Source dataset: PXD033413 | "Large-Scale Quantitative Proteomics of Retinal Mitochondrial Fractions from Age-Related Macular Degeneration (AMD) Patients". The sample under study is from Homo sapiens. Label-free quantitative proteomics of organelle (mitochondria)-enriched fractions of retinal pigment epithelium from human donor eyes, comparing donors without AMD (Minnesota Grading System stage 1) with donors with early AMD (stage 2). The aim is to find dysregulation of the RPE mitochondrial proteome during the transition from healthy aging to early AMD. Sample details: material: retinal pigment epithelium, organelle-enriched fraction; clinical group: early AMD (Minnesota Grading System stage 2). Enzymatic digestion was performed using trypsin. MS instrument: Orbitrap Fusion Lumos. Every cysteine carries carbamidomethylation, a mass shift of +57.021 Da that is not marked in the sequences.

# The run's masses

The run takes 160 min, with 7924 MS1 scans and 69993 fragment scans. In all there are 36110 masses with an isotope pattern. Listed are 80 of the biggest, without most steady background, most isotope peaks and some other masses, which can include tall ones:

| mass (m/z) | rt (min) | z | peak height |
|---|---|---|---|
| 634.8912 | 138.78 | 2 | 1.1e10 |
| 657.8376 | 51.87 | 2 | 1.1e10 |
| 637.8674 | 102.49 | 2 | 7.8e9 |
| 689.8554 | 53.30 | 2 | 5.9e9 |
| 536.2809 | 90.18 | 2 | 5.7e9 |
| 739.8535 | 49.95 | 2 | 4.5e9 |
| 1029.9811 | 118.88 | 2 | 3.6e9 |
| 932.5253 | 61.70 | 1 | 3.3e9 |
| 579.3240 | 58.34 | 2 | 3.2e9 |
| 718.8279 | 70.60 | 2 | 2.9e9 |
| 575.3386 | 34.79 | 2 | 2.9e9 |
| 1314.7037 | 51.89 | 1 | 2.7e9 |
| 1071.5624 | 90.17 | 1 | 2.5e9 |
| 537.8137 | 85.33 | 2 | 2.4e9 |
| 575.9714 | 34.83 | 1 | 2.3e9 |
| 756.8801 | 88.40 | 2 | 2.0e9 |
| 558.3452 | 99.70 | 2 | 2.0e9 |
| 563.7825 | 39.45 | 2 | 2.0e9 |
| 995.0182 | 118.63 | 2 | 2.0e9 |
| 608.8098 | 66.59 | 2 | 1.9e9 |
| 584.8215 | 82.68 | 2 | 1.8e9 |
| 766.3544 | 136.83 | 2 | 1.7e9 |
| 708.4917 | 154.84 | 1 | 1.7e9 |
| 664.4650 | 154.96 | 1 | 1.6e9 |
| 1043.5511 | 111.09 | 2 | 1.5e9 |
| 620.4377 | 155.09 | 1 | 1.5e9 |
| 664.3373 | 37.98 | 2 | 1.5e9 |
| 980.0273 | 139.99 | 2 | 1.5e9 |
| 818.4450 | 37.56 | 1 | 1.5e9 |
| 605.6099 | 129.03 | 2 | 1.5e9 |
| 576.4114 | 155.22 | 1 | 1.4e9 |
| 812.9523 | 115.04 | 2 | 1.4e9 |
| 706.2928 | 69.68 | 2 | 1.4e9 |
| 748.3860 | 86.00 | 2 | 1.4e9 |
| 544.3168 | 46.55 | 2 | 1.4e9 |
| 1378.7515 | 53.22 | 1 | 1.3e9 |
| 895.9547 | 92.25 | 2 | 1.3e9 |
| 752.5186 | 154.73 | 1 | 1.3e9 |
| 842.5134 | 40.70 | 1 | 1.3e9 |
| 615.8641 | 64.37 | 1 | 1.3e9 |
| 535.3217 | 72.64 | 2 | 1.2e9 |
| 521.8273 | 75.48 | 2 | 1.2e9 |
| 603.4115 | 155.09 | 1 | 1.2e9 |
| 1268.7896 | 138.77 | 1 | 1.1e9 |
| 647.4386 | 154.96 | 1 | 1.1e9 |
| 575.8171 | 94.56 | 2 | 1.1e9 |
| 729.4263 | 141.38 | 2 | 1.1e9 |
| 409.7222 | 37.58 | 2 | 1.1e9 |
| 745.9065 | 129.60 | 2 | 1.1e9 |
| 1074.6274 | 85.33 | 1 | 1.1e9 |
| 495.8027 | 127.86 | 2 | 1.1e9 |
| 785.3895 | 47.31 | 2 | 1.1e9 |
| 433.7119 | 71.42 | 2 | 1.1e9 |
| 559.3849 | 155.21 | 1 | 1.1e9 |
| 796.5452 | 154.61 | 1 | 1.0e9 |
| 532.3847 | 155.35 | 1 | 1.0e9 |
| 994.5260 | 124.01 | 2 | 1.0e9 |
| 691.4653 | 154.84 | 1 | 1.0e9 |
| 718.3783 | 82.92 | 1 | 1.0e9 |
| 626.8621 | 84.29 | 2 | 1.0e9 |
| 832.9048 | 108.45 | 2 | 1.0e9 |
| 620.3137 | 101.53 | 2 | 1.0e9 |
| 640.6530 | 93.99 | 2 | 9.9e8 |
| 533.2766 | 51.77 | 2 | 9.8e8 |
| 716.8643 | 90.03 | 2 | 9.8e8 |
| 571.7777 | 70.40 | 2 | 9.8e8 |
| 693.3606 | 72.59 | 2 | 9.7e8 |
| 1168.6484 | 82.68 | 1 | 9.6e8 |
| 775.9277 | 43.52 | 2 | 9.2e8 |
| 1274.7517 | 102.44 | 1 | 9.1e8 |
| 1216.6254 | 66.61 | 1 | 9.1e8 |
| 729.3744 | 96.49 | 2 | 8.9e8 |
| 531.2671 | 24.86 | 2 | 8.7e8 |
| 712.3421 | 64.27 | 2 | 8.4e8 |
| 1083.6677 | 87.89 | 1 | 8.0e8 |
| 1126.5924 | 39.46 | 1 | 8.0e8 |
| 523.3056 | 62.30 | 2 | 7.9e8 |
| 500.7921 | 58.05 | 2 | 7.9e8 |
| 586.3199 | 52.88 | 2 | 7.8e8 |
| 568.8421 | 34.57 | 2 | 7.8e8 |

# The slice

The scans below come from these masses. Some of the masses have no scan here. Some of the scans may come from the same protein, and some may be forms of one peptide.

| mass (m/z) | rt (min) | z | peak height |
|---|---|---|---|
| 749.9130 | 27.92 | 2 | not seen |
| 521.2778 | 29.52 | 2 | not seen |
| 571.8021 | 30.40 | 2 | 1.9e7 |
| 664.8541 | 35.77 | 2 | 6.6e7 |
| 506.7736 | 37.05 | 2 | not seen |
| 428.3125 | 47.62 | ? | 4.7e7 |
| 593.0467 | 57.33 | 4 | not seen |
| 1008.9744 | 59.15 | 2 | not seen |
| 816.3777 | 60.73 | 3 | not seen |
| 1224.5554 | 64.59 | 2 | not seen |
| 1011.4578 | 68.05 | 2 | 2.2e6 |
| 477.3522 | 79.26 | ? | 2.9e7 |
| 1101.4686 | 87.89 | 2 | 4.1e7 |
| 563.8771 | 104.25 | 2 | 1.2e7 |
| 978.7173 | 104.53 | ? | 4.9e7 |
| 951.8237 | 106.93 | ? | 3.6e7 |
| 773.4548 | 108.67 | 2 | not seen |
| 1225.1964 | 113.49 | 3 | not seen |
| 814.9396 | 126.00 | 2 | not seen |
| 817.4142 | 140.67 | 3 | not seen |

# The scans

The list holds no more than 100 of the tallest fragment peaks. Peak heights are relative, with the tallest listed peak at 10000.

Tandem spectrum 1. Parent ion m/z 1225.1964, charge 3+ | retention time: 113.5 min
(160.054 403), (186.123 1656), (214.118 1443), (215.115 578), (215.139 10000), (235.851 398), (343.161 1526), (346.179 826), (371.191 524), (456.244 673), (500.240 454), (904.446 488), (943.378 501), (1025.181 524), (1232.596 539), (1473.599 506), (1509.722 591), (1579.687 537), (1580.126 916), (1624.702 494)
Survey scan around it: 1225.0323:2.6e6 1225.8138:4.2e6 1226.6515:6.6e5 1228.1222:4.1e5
Ions assigned: y2 +PV (215.139), y3 +M (346.179), b2 +NV (214.118), b3 +E (343.161), b4 +L (456.244), a2 (186.123), ELQ internal (371.191)
First choice: NVELQCLDADDAKATFDEEEGRDEYDEVAMPV
Confidence: 60%

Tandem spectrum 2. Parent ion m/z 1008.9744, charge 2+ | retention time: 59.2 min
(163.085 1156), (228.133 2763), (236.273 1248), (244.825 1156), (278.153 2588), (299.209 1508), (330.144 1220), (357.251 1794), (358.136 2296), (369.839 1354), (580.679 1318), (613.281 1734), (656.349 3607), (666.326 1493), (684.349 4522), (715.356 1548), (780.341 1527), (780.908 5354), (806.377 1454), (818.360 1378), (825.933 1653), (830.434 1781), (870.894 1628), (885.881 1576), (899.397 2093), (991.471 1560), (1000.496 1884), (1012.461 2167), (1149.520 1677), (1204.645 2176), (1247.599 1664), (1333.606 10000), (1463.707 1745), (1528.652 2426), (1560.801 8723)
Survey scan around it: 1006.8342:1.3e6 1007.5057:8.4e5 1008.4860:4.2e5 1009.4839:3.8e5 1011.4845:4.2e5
Ions assigned: y2 +MK (278.153), y8 (1012.461), y9 +H (1149.520), y11 +PS (1333.606), b3 +GIG (228.133), b7 (684.349), b12 (1247.599), b14 +SE (1463.707), b7-H2O (666.326), a7 (656.349)
First choice: GIGVYGHPSHLESEFEMK
Confidence: 90%

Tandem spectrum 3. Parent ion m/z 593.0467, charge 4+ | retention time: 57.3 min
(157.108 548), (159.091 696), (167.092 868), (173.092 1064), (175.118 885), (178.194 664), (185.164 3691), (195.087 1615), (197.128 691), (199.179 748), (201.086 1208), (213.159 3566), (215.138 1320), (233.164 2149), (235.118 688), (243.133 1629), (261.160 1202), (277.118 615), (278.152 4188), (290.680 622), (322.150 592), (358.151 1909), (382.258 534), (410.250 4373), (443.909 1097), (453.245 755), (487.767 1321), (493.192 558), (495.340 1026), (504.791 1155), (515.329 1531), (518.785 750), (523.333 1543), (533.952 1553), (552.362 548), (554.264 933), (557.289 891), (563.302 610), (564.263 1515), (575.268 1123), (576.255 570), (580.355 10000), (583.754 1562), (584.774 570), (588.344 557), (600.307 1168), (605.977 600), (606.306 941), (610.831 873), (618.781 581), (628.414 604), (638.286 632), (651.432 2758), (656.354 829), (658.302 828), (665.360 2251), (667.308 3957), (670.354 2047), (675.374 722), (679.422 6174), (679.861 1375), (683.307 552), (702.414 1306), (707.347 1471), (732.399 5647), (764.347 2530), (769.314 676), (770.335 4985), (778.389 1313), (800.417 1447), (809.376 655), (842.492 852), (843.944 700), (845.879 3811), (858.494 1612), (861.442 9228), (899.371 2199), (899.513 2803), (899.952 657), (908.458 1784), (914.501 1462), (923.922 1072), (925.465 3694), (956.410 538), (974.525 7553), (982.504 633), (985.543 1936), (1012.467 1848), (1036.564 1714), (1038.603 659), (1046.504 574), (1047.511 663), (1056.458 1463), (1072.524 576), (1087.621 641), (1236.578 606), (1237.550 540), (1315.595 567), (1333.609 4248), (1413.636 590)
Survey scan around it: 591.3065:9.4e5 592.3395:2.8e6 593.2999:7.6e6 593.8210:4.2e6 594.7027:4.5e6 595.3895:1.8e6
Against scan 2, this peptide measures about 352.22 Da heavier. Recurring here: that scan's y2, y8 and y11. Moved by the same mass: that scan's b3 to 580.355 (b6 here), b7 to 1036.564 (b10 here).
Ions assigned: y2 +MK (278.152), y4 +FE (554.264), y5 +E (683.307), y6 +S (770.335), y7 +E (899.371), y8 +L (1012.467), y9²⁺ +H (575.268), y10²⁺ +S (618.781), y11 +P (1333.609), y11²⁺ (667.308), y13²⁺ +GH (764.347), y14²⁺ +Y (845.879), y14³⁺ (564.263), y16²⁺ +GV (923.922), b4 (410.250), b5 +I (523.333), b6 +G (580.355), b6²⁺ (290.680), b7 +V (679.422), b8 +Y (842.492), b9 +G (899.513), b10 +H (1036.564), b10²⁺ (518.785), b12²⁺ +PS (610.831), b13³⁺ +H (453.245), b15²⁺ +LE (800.417), b15³⁺ (533.952), b16²⁺ +S (843.944), b17²⁺ +E (908.458), b17³⁺ (605.977), b19²⁺ +FE (1046.504), y11-H2O (1315.595), y11-H2O²⁺ (658.302), b13-H2O²⁺ (670.354), b17-NH3²⁺ (899.952), a4 (382.258), a5 (495.340), a6 (552.362), a7 (651.432), GH-CO internal (167.092), GH internal (195.087), PV internal (197.128), LE-CO internal (215.138), HP internal (235.118), LE internal (243.133), EF internal (277.118), HPS internal (322.150), YGH internal (358.151), ESEF internal (493.192), b17³⁺+i (606.306)
First choice: RPVGIGVYGHPSHLESEFEMK
Confidence: 99%
Probable second peptide in the scan: VLIEGSINSVR [z=2] - y1 (175.118), b2 (213.159), y5 (588.344), y6 (675.374), y7 (732.399), y8 (861.442), y9 (974.525)

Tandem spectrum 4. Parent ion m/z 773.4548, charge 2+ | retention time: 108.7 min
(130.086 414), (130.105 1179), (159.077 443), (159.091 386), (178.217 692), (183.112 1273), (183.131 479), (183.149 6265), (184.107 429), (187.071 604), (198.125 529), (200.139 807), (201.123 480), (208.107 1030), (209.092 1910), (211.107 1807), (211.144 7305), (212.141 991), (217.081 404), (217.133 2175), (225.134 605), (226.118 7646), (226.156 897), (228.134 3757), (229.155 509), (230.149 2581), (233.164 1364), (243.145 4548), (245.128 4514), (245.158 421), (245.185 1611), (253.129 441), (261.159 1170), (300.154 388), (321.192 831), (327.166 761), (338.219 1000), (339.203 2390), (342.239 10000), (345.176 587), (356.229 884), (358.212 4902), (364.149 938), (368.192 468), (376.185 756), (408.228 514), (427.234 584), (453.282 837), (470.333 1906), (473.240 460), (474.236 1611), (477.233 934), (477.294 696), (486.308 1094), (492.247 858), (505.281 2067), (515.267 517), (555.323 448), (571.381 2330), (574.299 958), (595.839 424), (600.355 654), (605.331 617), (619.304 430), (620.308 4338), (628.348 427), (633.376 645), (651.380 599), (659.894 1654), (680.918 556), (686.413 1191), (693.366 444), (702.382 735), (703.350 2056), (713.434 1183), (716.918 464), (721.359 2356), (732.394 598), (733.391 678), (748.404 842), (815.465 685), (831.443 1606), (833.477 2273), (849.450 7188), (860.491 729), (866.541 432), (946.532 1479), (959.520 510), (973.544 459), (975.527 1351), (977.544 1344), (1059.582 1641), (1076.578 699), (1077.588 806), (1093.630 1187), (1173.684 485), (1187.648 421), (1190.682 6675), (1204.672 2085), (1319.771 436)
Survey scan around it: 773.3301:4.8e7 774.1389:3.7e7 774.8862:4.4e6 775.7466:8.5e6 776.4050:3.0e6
Ions assigned: y2 +LI (245.185), y3 +P (342.239), y4 +K (470.333), y5 +T (571.381), y6 +D (686.413), y7 +F (833.477), y9 +FL (1093.630), y10 +P (1190.682), y10²⁺ (595.839), y11²⁺ +K (659.894), y12²⁺ +N (716.918), b2 +LN (228.134), b3 +K (356.229), b4 +P (453.282), b5 +F (600.355), b6 +L (713.434), b8 +FD (975.527), b9 +T (1076.578), b10 +K (1204.672), y7-H2O (815.465), y11-NH3²⁺ (651.380), b2-NH3 (211.107), b3-H2O (338.219), b3-NH3 (339.203), b10-NH3 (1187.648), a2 (200.139), DTK-H2O internal (327.166), DTK internal (345.176), PFL internal (358.212), FDT internal (364.149), LFD internal (376.185), FLF internal (408.228), LFDT internal (477.233), KPFL internal (486.308), FDTK internal (492.247), PFLF internal (505.281), PFLFD internal (620.308), PFLFDT internal (721.359), b9+i (1077.588)
First choice: LNKPFLFDTKPLI
Confidence: 99%

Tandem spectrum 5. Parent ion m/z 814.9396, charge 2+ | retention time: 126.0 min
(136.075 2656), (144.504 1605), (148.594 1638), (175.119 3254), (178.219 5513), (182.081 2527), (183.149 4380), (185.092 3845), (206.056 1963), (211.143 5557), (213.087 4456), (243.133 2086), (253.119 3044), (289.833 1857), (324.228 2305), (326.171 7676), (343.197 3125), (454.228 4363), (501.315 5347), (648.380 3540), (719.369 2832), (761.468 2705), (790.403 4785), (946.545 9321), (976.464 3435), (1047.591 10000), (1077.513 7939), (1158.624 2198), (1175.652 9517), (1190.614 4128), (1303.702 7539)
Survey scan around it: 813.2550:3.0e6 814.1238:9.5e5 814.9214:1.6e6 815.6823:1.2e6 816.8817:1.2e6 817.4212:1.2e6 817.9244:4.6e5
Ions assigned: y1 +R (175.119), y5 (501.315), y6 +F (648.380), y7 +L (761.468), y9 +GQ (946.545), y10 +T (1047.591), y11 +Q (1175.652), y12 +Q (1303.702), b2 +DP (213.087), b3 +L (326.171), b4 +Q (454.228), y11-NH3 (1158.624), a2 (185.092), PL-CO internal (183.149), PL internal (211.143)
First choice: DPLQQTGQLFGGLVR
Confidence: 99%

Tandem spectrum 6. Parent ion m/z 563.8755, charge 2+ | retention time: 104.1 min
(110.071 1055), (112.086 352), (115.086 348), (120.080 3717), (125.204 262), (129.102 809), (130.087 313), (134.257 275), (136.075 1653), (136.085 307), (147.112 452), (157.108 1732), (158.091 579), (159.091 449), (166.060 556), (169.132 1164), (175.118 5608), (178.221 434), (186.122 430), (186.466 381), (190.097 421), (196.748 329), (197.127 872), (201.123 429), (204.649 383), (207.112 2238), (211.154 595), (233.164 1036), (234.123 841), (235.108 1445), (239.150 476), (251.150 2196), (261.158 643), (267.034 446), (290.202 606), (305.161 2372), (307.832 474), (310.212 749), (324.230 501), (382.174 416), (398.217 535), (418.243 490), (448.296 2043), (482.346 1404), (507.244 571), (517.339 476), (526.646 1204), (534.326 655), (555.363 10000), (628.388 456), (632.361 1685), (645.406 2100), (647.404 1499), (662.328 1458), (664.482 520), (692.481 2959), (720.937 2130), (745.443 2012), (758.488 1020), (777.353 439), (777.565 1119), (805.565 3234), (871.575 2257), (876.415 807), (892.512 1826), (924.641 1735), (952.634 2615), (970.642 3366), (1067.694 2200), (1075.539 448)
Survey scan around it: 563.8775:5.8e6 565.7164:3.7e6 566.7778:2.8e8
Ions assigned: y1 +R (175.118), y5 (645.406), y6 +L (758.488), y7 +L (871.575), y8 +V (970.642), b4 (482.346), b5²⁺ +P (290.202), b6 +L (692.481), b7 +I (805.565), b8 +F (952.634), y1-H2O (157.108), y1-NH3 (158.091), y2-NH3 (305.161), y3-NH3 (418.243), y5-NH3 (628.388), b2-NH3 (239.150), b4-NH3²⁺ (233.164), a6 (664.482), a7 (777.565), a8 (924.641), p-NH3²⁺ (555.363), IF internal (261.158), LLP internal (324.230), immonium R-NH3 (112.086), immonium F (120.080)
First choice: RVLLPLIFR
Confidence: 99%

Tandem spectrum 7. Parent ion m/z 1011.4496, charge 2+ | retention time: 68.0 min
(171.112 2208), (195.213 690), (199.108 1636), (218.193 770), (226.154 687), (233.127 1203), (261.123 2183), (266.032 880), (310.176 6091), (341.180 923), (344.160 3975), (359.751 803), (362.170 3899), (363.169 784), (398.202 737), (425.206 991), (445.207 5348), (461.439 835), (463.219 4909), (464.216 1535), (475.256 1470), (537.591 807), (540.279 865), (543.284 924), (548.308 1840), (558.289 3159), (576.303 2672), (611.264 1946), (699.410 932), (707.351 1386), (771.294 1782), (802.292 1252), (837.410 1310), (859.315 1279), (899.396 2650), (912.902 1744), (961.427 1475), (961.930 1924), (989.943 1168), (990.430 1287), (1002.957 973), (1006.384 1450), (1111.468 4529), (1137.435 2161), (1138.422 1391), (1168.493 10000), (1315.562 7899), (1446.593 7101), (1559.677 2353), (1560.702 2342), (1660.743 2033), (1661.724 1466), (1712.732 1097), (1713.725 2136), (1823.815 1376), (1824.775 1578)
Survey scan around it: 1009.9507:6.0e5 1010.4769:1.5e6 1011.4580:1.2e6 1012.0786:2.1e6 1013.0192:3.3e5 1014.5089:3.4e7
Ions assigned: y2 +YK (310.176), y3 +D (425.206), y5 +GE (611.264), y6 +C (771.294), y7 +K (899.396), y9 +PD (1111.468), y10 +G (1168.493), y11 +F (1315.562), y12 +M (1446.593), y13 +I (1559.677), y14 +T (1660.743), y15 +Y (1823.815), b2 +TP (199.108), b3 +Y (362.170), b4 +T (463.219), b5 +I (576.303), b6 +M (707.351), b15 (1712.732), b3-H2O (344.160), b4-H2O (445.207), b5-H2O (558.289), a2 (171.112), a5 (548.308), p-NH3²⁺ (1002.957), PY-CO internal (233.127), PY internal (261.123), PDK internal (341.180), GPDK internal (398.202), PYTI internal (475.256), b15+i (1713.725)
First choice: TPYTIMFGPDKCGEDYK
Confidence: 99%

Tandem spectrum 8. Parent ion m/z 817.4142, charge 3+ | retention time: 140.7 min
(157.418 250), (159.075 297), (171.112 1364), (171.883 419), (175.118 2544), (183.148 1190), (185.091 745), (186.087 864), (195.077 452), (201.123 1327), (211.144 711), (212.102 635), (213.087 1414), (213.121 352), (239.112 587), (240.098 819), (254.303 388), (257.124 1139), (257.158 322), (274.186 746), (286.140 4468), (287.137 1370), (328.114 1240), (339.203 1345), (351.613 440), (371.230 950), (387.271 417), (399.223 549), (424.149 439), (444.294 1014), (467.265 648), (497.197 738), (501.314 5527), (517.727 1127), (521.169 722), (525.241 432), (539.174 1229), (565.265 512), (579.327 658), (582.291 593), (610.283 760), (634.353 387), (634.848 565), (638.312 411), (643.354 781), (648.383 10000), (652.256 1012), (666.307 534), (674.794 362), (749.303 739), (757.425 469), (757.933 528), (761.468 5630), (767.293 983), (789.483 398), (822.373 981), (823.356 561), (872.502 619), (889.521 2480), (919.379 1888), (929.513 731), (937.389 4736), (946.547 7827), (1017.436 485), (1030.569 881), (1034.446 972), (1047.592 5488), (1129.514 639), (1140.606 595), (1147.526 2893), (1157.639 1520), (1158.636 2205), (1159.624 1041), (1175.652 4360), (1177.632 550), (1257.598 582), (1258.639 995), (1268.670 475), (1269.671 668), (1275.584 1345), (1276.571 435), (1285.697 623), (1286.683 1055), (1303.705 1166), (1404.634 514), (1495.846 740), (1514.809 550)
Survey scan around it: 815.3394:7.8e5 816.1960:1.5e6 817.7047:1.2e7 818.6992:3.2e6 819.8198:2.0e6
Relative to scan 5, this peptide measures about 821.36 Da heavier. The peaks in common include scan 5's y1, y5, y6, y7, y9, y10, y11 and y12. Shifted by that mass: scan 5's b2 to 1034.446 (b11 here), b3 to 1147.526 (b12 here), b4 to 1275.584 (b13 here).
Ions assigned: y1 +R (175.118), y2 +V (274.186), y3 +L (387.271), y4 +G (444.294), y5 +G (501.314), y6 +F (648.383), y7 +L (761.468), y8 +Q (889.521), y9 +G (946.547), y10 +T (1047.592), y11 +Q (1175.652), y12 +Q (1303.705), y14²⁺ +PL (757.425), b2 +GL (171.112), b3 +D (286.140), b4 +L (399.223), b7 +N(-17.03)GG (610.283), b10 +PDD (937.389), b11 +P (1034.446), b12 +L (1147.526), b13 +Q (1275.584), y2-NH3 (257.158), y8-NH3 (872.502), y9-NH3 (929.513), y10-NH3 (1030.569), y11-H2O (1157.639), y11-NH3 (1158.636), y11-H2O²⁺ (579.327), y12-H2O (1285.697), y12-NH3 (1286.683), y12-H2O²⁺ (643.354), y14-H2O (1495.846), b10-H2O (919.379), b12-H2O (1129.514), a4 (371.230), a7 (582.291), TG internal (159.075), PL-CO internal (183.148), PD-CO internal (185.091), GQ internal (186.087), PL internal (211.144), GGP internal (212.102), PD internal (213.087), QQ internal (257.124), QTG internal (287.137), PDD internal (328.114), PLQ internal (339.203), PDDPLQ internal (666.307), y14²⁺+i (757.933)
First choice: GLDLN(-17.03)GGPDDPLQQTGQLFGGLVR
Confidence: 70%

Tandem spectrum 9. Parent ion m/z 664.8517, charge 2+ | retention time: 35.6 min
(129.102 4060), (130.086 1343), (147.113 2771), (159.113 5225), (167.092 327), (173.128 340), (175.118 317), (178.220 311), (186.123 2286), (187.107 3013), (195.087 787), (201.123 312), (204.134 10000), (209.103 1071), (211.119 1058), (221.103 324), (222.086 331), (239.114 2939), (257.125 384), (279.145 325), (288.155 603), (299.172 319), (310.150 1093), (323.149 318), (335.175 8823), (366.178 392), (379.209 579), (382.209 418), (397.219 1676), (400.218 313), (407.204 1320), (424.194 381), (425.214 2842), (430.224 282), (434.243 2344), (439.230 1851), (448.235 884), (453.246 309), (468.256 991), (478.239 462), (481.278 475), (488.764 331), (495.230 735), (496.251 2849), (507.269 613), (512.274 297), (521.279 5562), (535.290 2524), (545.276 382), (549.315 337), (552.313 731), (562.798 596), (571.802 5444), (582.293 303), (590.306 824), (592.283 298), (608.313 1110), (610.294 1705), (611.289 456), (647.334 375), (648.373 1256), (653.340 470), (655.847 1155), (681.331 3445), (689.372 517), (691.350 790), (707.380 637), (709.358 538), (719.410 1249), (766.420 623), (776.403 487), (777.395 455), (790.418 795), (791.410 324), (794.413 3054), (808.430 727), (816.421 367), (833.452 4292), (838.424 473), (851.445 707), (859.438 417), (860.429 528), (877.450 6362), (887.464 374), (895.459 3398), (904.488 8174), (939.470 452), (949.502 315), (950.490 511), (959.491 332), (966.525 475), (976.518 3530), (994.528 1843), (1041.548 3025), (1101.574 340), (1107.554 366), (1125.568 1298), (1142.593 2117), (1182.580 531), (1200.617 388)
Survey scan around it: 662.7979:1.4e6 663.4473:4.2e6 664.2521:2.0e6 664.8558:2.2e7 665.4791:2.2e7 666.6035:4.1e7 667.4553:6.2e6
Ions assigned: y1 +K (147.113), y2 +G (204.134), y3 +M (335.175), y4 +V (434.243), y5 +T (535.290), y6 +L (648.373), y7 +A (719.410), y8 +N (833.452), y9 +A (904.488), y10 +H (1041.548), y10²⁺ (521.279), y11 +T (1142.593), y11²⁺ (571.802), b2 +SV (187.107), b3 +T (288.155), b4 +H (425.214), b5 +A (496.251), b6 +N (610.294), b7 +A (681.331), b8 +L (794.413), b9 +T (895.459), b9²⁺ (448.235), b10 +V (994.528), b11 +M (1125.568), y1-H2O (129.102), y1-NH3 (130.086), y2-H2O (186.123), y8-NH3 (816.421), y9-NH3 (887.464), y10-H2O²⁺ (512.274), y11-H2O²⁺ (562.798), b4-H2O (407.204), b5-H2O (478.239), b6-H2O (592.283), b8-H2O (776.403), b8-NH3 (777.395), b9-H2O (877.450), b9-H2O²⁺ (439.230), b10-H2O (976.518), b10-H2O²⁺ (488.764), b11-H2O (1107.554), a2 (159.113), a4 (397.219), a5 (468.256), a7 (653.340), a8 (766.420), p-H2O²⁺ (655.847), VT-CO internal (173.128), VT internal (201.123), HA internal (209.103), TH-CO internal (211.119), TH-H2O internal (221.103), TH internal (239.114), ANA internal (257.125), NAL internal (299.172), THA internal (310.150), NALT internal (400.218), THAN internal (424.194)
First choice: SVTHANALTVMGK
Confidence: 99%

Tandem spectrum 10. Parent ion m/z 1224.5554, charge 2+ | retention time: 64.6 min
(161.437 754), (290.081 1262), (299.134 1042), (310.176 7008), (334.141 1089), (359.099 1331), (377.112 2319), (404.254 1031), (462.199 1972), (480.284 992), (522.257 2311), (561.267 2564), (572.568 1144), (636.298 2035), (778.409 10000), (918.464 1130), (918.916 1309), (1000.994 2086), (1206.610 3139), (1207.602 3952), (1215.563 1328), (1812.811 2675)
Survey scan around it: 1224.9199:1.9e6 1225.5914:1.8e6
Ions assigned: y2 +YK (310.176), y4 +PN(+0.98) (522.257), y5 +N (636.298), y17²⁺ (1000.994), b2 +CE (290.081), b3 +S (377.112), b16 (1812.811), b3-H2O (359.099), p-H2O²⁺ (1215.563)
First choice: CESAPGCGVWQRPVIDNPN(+0.98)YK
Confidence: 90%

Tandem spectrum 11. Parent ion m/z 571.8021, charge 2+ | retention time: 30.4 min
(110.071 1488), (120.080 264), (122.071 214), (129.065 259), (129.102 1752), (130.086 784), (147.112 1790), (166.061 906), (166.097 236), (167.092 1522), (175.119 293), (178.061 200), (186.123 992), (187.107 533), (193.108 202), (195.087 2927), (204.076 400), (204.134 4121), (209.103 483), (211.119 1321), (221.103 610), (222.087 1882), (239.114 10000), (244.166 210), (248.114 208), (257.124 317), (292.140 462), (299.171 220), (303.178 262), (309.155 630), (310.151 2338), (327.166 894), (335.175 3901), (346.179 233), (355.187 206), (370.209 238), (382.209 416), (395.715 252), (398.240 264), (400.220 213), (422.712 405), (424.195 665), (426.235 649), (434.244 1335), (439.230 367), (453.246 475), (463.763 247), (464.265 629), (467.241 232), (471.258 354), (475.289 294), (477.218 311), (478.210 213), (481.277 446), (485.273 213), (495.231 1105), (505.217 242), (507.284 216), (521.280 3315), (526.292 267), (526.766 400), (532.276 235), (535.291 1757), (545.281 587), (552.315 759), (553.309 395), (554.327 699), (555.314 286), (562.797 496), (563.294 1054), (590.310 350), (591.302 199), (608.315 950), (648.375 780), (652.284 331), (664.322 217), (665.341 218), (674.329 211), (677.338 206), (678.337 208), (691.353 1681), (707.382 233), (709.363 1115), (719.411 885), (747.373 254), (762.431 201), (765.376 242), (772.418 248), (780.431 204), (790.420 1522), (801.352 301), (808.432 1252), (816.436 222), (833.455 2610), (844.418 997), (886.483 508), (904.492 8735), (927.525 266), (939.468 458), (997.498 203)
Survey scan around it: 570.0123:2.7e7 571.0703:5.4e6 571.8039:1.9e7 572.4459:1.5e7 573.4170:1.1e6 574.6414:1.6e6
Against scan 9, the neutral mass is about 186.10 Da lighter. The peaks in common include that scan's y3, y4, y5, y6, y7, y8, y9 and y10²⁺. Shifted by that mass: that scan's b4 to 239.114 (b2 here), b5 to 310.151 (b3 here), b6 to 424.195 (b4 here), b7 to 495.231 (b5 here), b8 to 608.315 (b6 here).
Ions assigned: y1 +K (147.112), y2 +G (204.134), y3 +M (335.175), y4 +V (434.244), y5 +T (535.291), y6 +L (648.375), y7 +A (719.411), y8 +N (833.455), y9 +A (904.492), y10²⁺ +H (521.280), b2 +TH (239.114), b3 +A (310.151), b4 +N (424.195), b5 +A (495.231), b6 +L (608.315), b7 +T (709.363), b7²⁺ (355.187), b8 +V (808.432), b9 +M (939.468), y1-H2O (129.102), y1-NH3 (130.086), y2-H2O (186.123), y2-NH3 (187.107), y8-NH3 (816.436), y9-H2O (886.483), b2-H2O (221.103), b3-H2O (292.140), b5-H2O (477.218), b5-NH3 (478.210), b6-H2O (590.310), b7-H2O (691.353), b7-H2O²⁺ (346.179), b8-H2O (790.420), b8-H2O²⁺ (395.715), a2 (211.119), a8 (780.431), p-H2O²⁺ (562.797), p-NH3²⁺ (563.294), HA internal (209.103), ANA internal (257.124), NAL internal (299.171), ANAL internal (370.209), NALT internal (400.220), immonium H (110.071)
First choice: THANALTVMGK
Confidence: 99%

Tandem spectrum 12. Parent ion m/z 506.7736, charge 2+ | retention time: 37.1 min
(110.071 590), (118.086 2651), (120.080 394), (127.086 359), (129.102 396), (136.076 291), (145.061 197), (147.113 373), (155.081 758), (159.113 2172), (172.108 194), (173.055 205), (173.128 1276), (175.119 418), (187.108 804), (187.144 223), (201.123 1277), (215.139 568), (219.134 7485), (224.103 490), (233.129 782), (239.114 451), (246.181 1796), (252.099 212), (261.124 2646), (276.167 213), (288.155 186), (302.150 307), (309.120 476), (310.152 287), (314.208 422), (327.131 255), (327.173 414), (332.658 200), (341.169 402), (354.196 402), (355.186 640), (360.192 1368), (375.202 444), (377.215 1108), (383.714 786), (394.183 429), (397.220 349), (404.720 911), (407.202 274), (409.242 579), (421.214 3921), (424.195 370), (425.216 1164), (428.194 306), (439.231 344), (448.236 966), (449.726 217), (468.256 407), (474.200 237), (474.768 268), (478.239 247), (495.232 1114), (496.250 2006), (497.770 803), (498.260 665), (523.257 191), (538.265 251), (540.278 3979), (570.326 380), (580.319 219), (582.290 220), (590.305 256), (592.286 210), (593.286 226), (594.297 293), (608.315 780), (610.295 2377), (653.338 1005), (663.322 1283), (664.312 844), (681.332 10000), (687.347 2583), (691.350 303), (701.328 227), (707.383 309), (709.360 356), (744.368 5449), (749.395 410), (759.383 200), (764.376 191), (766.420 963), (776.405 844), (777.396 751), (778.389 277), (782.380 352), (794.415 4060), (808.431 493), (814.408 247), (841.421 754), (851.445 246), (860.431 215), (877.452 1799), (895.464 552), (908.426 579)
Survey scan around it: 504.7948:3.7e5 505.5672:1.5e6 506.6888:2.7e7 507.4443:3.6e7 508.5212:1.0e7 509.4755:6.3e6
Against scan 9, the neutral mass is about 316.16 Da lighter. Shared peaks include that scan's b3, b4, b5, b6, b7, b8, b9 and b9²⁺. Moved by the same mass: that scan's y4 to 118.086 (y1 here), y5 to 219.134 (y2 here).
Ions assigned: y1 +V (118.086), y2 +T (219.134), b2 +SV (187.108), b3 +T (288.155), b4 +H (425.216), b5 +A (496.250), b6 +N (610.295), b7 +A (681.332), b7²⁺ (341.169), b8 +L (794.415), b9 +T (895.464), b9²⁺ (448.236), y2-H2O (201.123), y3-H2O (314.208), y6-H2O (570.326), y7-H2O (707.383), y7-H2O²⁺ (354.196), y8-H2O (808.431), y8-H2O²⁺ (404.720), b4-H2O (407.202), b5-H2O (478.239), b6-H2O (592.286), b7-H2O (663.322), b7-NH3²⁺ (332.658), b8-H2O (776.405), b8-NH3 (777.396), b9-H2O (877.452), b9-H2O²⁺ (439.231), a2 (159.113), a4 (397.220), a5 (468.256), a7 (653.338), a8 (766.420), p-H2O²⁺ (497.770), p-NH3²⁺ (498.260), LT-CO internal (187.144), LT internal (215.139), TH internal (239.114), THA internal (310.152), HANA internal (394.183), THAN internal (424.195), immonium H (110.071)
First choice: SVTHANALTV
Confidence: 99%

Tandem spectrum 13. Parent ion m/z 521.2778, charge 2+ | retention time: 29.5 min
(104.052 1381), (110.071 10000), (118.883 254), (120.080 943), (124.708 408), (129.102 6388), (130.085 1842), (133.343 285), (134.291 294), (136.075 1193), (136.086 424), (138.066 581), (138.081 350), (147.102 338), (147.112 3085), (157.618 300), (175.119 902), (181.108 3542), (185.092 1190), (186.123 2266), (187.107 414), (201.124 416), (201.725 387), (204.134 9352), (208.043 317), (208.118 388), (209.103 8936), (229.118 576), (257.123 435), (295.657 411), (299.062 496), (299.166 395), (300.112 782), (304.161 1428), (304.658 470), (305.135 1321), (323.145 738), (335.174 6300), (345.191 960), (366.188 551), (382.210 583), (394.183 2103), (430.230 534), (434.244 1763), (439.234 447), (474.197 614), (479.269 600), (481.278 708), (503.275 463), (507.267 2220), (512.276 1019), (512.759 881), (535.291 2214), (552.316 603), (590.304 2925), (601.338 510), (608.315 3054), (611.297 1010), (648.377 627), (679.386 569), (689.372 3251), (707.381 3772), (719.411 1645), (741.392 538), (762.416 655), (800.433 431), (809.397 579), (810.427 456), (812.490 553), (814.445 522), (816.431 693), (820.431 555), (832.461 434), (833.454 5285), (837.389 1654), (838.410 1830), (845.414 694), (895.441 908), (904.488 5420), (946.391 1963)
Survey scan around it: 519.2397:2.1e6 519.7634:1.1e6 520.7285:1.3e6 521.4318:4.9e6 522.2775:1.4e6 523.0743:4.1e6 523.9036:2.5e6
Relative to scan 11, the neutral mass is about 101.05 Da lighter. Recurring here: that scan's y2, y3, y4, y5, y6, y7, y8 and y9. Moved by the same mass: scan 11's b3 to 209.103 (b2 here), b4 to 323.145 (b3 here), b5 to 394.183 (b4 here), b6 to 507.267 (b5 here), b7 to 608.315 (b6 here).
Ions assigned: y1 +K (147.112), y2 +G (204.134), y3 +M (335.174), y4 +V (434.244), y5 +T (535.291), y6 +L (648.377), y7 +A (719.411), y8 +N (833.454), y9 +A (904.488), b2 +HA (209.103), b3 +N (323.145), b4 +A (394.183), b5 +L (507.267), b6 +T (608.315), b6²⁺ (304.658), b7 +V (707.381), b9 +MG (895.441), y1-H2O (129.102), y1-NH3 (130.085), y2-H2O (186.123), y2-NH3 (187.107), y8-NH3 (816.431), b3-H2O (305.135), b6-H2O (590.304), b6-H2O²⁺ (295.657), b7-H2O (689.372), b7-H2O²⁺ (345.191), a2 (181.108), a4 (366.188), a5 (479.269), a7 (679.386), p-H2O²⁺ (512.276), p-NH3²⁺ (512.759), TV internal (201.124), ANA internal (257.123), immonium M (104.052), immonium H (110.071)
First choice: HANALTVMGK
Confidence: 99%

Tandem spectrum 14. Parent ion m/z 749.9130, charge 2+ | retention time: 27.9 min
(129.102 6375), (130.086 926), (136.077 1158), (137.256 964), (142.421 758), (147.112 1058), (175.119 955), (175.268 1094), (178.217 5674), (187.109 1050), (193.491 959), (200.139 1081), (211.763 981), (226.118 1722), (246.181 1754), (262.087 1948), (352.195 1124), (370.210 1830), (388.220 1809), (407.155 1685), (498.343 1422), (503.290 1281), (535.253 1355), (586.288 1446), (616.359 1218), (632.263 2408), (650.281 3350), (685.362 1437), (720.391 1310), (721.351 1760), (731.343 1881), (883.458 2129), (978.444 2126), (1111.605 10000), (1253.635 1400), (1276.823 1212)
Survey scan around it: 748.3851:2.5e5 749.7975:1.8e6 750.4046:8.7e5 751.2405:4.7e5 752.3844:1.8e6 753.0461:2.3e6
Ions assigned: y1 +K (147.112), y2 +V (246.181), y4 +QE (503.290), y5 +I (616.359), y11 (1111.605), b2 +KA (200.139), b4 +ST (388.220), b10 (883.458), b13 +IQE (1253.635), y1-H2O (129.102), y1-NH3 (130.086), b4-H2O (370.210), PGA internal (226.118)
First choice: KASTPGAAAQIQEVK
Confidence: 90%

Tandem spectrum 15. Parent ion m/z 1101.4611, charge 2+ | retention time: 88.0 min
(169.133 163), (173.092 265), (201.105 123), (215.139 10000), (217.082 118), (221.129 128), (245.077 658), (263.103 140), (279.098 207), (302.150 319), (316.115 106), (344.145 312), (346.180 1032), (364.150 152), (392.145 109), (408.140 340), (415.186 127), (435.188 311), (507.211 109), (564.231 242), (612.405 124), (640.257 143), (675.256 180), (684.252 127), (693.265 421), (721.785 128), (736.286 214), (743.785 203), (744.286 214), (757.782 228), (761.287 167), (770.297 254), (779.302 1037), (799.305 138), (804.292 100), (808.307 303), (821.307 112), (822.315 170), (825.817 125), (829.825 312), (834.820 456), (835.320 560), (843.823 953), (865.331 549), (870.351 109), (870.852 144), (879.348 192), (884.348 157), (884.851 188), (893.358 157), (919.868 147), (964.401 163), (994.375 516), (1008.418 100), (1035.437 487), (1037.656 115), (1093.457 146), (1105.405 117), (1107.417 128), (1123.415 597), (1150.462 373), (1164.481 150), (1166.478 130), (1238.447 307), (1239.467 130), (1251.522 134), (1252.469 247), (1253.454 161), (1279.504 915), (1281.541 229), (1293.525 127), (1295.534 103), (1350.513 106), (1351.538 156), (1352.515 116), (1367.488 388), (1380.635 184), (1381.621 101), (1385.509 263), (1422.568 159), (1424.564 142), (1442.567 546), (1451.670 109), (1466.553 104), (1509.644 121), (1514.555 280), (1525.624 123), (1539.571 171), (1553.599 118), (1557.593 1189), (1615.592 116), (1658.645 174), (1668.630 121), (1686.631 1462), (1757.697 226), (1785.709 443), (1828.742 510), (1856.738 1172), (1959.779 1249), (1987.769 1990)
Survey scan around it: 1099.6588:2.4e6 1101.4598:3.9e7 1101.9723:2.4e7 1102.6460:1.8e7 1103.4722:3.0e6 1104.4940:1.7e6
Ions assigned: y2 +PV (215.139), y3 +M (346.180), y13 (1509.644), b2 +AT (173.092), b4 +FD (435.188), b5 +E (564.231), b6 +E (693.265), b7 +E (822.315), b9 +GR (1035.437), b10 +D (1150.462), b11 +E (1279.504), b11²⁺ (640.257), b12 +Y (1442.567), b12²⁺ (721.785), b13 +D (1557.593), b13²⁺ (779.302), b14 +E (1686.631), b14²⁺ (843.823), b15 +V (1785.709), b15²⁺ (893.358), b16 +A (1856.738), b17 +M (1987.769), b3-H2O (302.150), b6-H2O (675.256), b12-H2O (1424.564), b13-H2O (1539.571), b13-H2O²⁺ (770.297), b14-H2O (1668.630), b14-H2O²⁺ (834.820), b15-H2O²⁺ (884.348), b15-NH3²⁺ (884.851), b16-H2O²⁺ (919.868), a14 (1658.645), a16 (1828.742), a17 (1959.779), DE-CO internal (217.082), DE internal (245.077), FD internal (263.103), YD internal (279.098), EEG internal (316.115), DEV internal (344.145), TFD internal (364.150), FDE internal (392.145), DEY internal (408.140), YDEV internal (507.211), b14-H2O²⁺+i (835.320)
First choice: ATFDEEEGRDEYDEVAMPV
Confidence: 99%

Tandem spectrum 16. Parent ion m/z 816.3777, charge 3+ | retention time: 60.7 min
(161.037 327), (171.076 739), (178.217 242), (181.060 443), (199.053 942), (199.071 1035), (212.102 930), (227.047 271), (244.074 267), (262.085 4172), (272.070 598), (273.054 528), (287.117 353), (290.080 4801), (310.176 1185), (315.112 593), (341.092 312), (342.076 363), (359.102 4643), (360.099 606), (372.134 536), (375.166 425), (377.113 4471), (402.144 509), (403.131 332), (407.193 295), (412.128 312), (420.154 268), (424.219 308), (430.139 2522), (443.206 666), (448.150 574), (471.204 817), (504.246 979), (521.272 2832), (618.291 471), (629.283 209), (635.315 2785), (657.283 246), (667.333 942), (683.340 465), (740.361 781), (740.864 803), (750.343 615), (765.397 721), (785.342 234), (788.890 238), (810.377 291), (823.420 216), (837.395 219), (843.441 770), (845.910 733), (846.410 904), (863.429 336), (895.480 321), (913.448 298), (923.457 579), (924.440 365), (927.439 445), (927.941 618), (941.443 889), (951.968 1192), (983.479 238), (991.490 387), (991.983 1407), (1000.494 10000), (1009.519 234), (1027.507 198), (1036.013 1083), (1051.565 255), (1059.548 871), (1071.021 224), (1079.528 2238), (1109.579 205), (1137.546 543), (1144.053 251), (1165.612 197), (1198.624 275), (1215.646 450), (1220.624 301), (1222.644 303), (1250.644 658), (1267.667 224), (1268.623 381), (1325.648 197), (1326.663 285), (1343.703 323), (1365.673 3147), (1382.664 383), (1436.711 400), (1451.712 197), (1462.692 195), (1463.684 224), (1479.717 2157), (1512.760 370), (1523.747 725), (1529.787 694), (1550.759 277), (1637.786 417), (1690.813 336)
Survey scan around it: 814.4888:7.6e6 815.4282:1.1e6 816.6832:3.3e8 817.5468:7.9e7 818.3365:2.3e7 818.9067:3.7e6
Relative to scan 10, this peptide measures about 0.98 Da lighter. Recurring here: scan 10's b2, b3 and y2. Moved by the same mass, divided by the ion's charge: scan 10's y4 to 521.272, y5 to 635.315, y17²⁺ to 1000.494.
Ions assigned: y2 +YK (310.176), y3 +N (424.219), y4 +P (521.272), y5 +N (635.315), y6 +D (750.343), y7 +I (863.429), y9 +PV (1059.548), y10 +R (1215.646), y11 +Q (1343.703), y12 +W (1529.787), y12²⁺ (765.397), y14²⁺ +GV (843.441), y15²⁺ +C (923.457), y16²⁺ +G (951.968), y17²⁺ +P (1000.494), y18²⁺ +A (1036.013), y19²⁺ +S (1079.528), y20²⁺ +E (1144.053), b2 +CE (290.080), b3 +S (377.113), b4 +A (448.150), y3-NH3 (407.193), y4-NH3 (504.246), y5-NH3 (618.291), y10-NH3 (1198.624), y12-NH3 (1512.760), y17-H2O²⁺ (991.490), y17-NH3²⁺ (991.983), y18-NH3²⁺ (1027.507), y19-NH3²⁺ (1071.021), b2-H2O (272.070), b3-H2O (359.102), b4-H2O (430.139), a2 (262.085), a4 (420.154), p-H2O³⁺ (810.377), NP internal (212.102), PGC internal (315.112), PGCG internal (372.134), PNY internal (375.166), PGCGV internal (471.204), PGCGVW internal (657.283)
First choice: CESAPGCGVWQRPVIDNPNYK
Confidence: 99%

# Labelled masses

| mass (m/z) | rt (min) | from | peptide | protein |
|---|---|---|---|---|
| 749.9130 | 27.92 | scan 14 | KASTPGAAAQIQEVK | SLC4A1 |
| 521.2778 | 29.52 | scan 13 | HANALTVMGK | SLC4A1 |
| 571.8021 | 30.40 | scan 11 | THANALTVMGK | SLC4A1 |
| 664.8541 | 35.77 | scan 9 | SVTHANALTVMGK | SLC4A1 |
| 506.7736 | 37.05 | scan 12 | SVTHANALTV | SLC4A1 (or a close relative) |
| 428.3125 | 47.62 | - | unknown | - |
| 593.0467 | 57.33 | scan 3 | RPVGIGVYGHPSHLESEFEMK | C6orf120 |
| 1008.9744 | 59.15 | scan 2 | GIGVYGHPSHLESEFEMK | C6orf120 |
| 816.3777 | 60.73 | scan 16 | CESAPGCGVWQRPVIDNPNYK | CANX |
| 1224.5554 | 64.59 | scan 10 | CESAPGCGVWQRPVIDNPN(+0.98)YK | CANX |
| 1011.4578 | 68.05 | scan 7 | TPYTIMFGPDKCGEDYK | CANX |
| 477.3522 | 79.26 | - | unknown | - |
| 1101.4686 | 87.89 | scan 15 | ATFDEEEGRDEYDEVAMPV | SLC4A1 |
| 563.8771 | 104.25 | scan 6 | RVLLPLIFR | SLC4A1 |
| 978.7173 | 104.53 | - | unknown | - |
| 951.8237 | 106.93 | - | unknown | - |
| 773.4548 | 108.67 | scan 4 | LNKPFLFDTKPLI | CANX |
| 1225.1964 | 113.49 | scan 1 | NVELQCLDADDAKATFDEEEGRDEYDEVAMPV (uncertain) | SLC4A1, if the peptide is right |
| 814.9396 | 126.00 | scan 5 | DPLQQTGQLFGGLVR | SLC4A1 |
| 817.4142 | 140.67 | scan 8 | GLDLN(-17.03)GGPDDPLQQTGQLFGGLVR (uncertain) | SLC4A1, if the peptide is right |

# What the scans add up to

- Scans 2 and 3: 2 peptides of UPF0669 protein C6orf120 (C6orf120, Q7Z4R8). These scans cover residues 112-132 of its 191 residues.
- Scans 4, 7, 10 and 16: 3 peptides of Calnexin (CANX, P27824). These scans cover residues 135-147, 183-199 and 360-380 of its 592 residues.
- Scans 5, 6, 9, 11, 12, 13, 14 and 15: 8 peptides of Band 3 anion transport protein (SLC4A1, P02730). These scans cover residues 370-384, 731-757, 871-879 and 893-911 of its 911 residues. 1 of the peptides could also come from a close relative. Scans 1 and 8 may belong here too.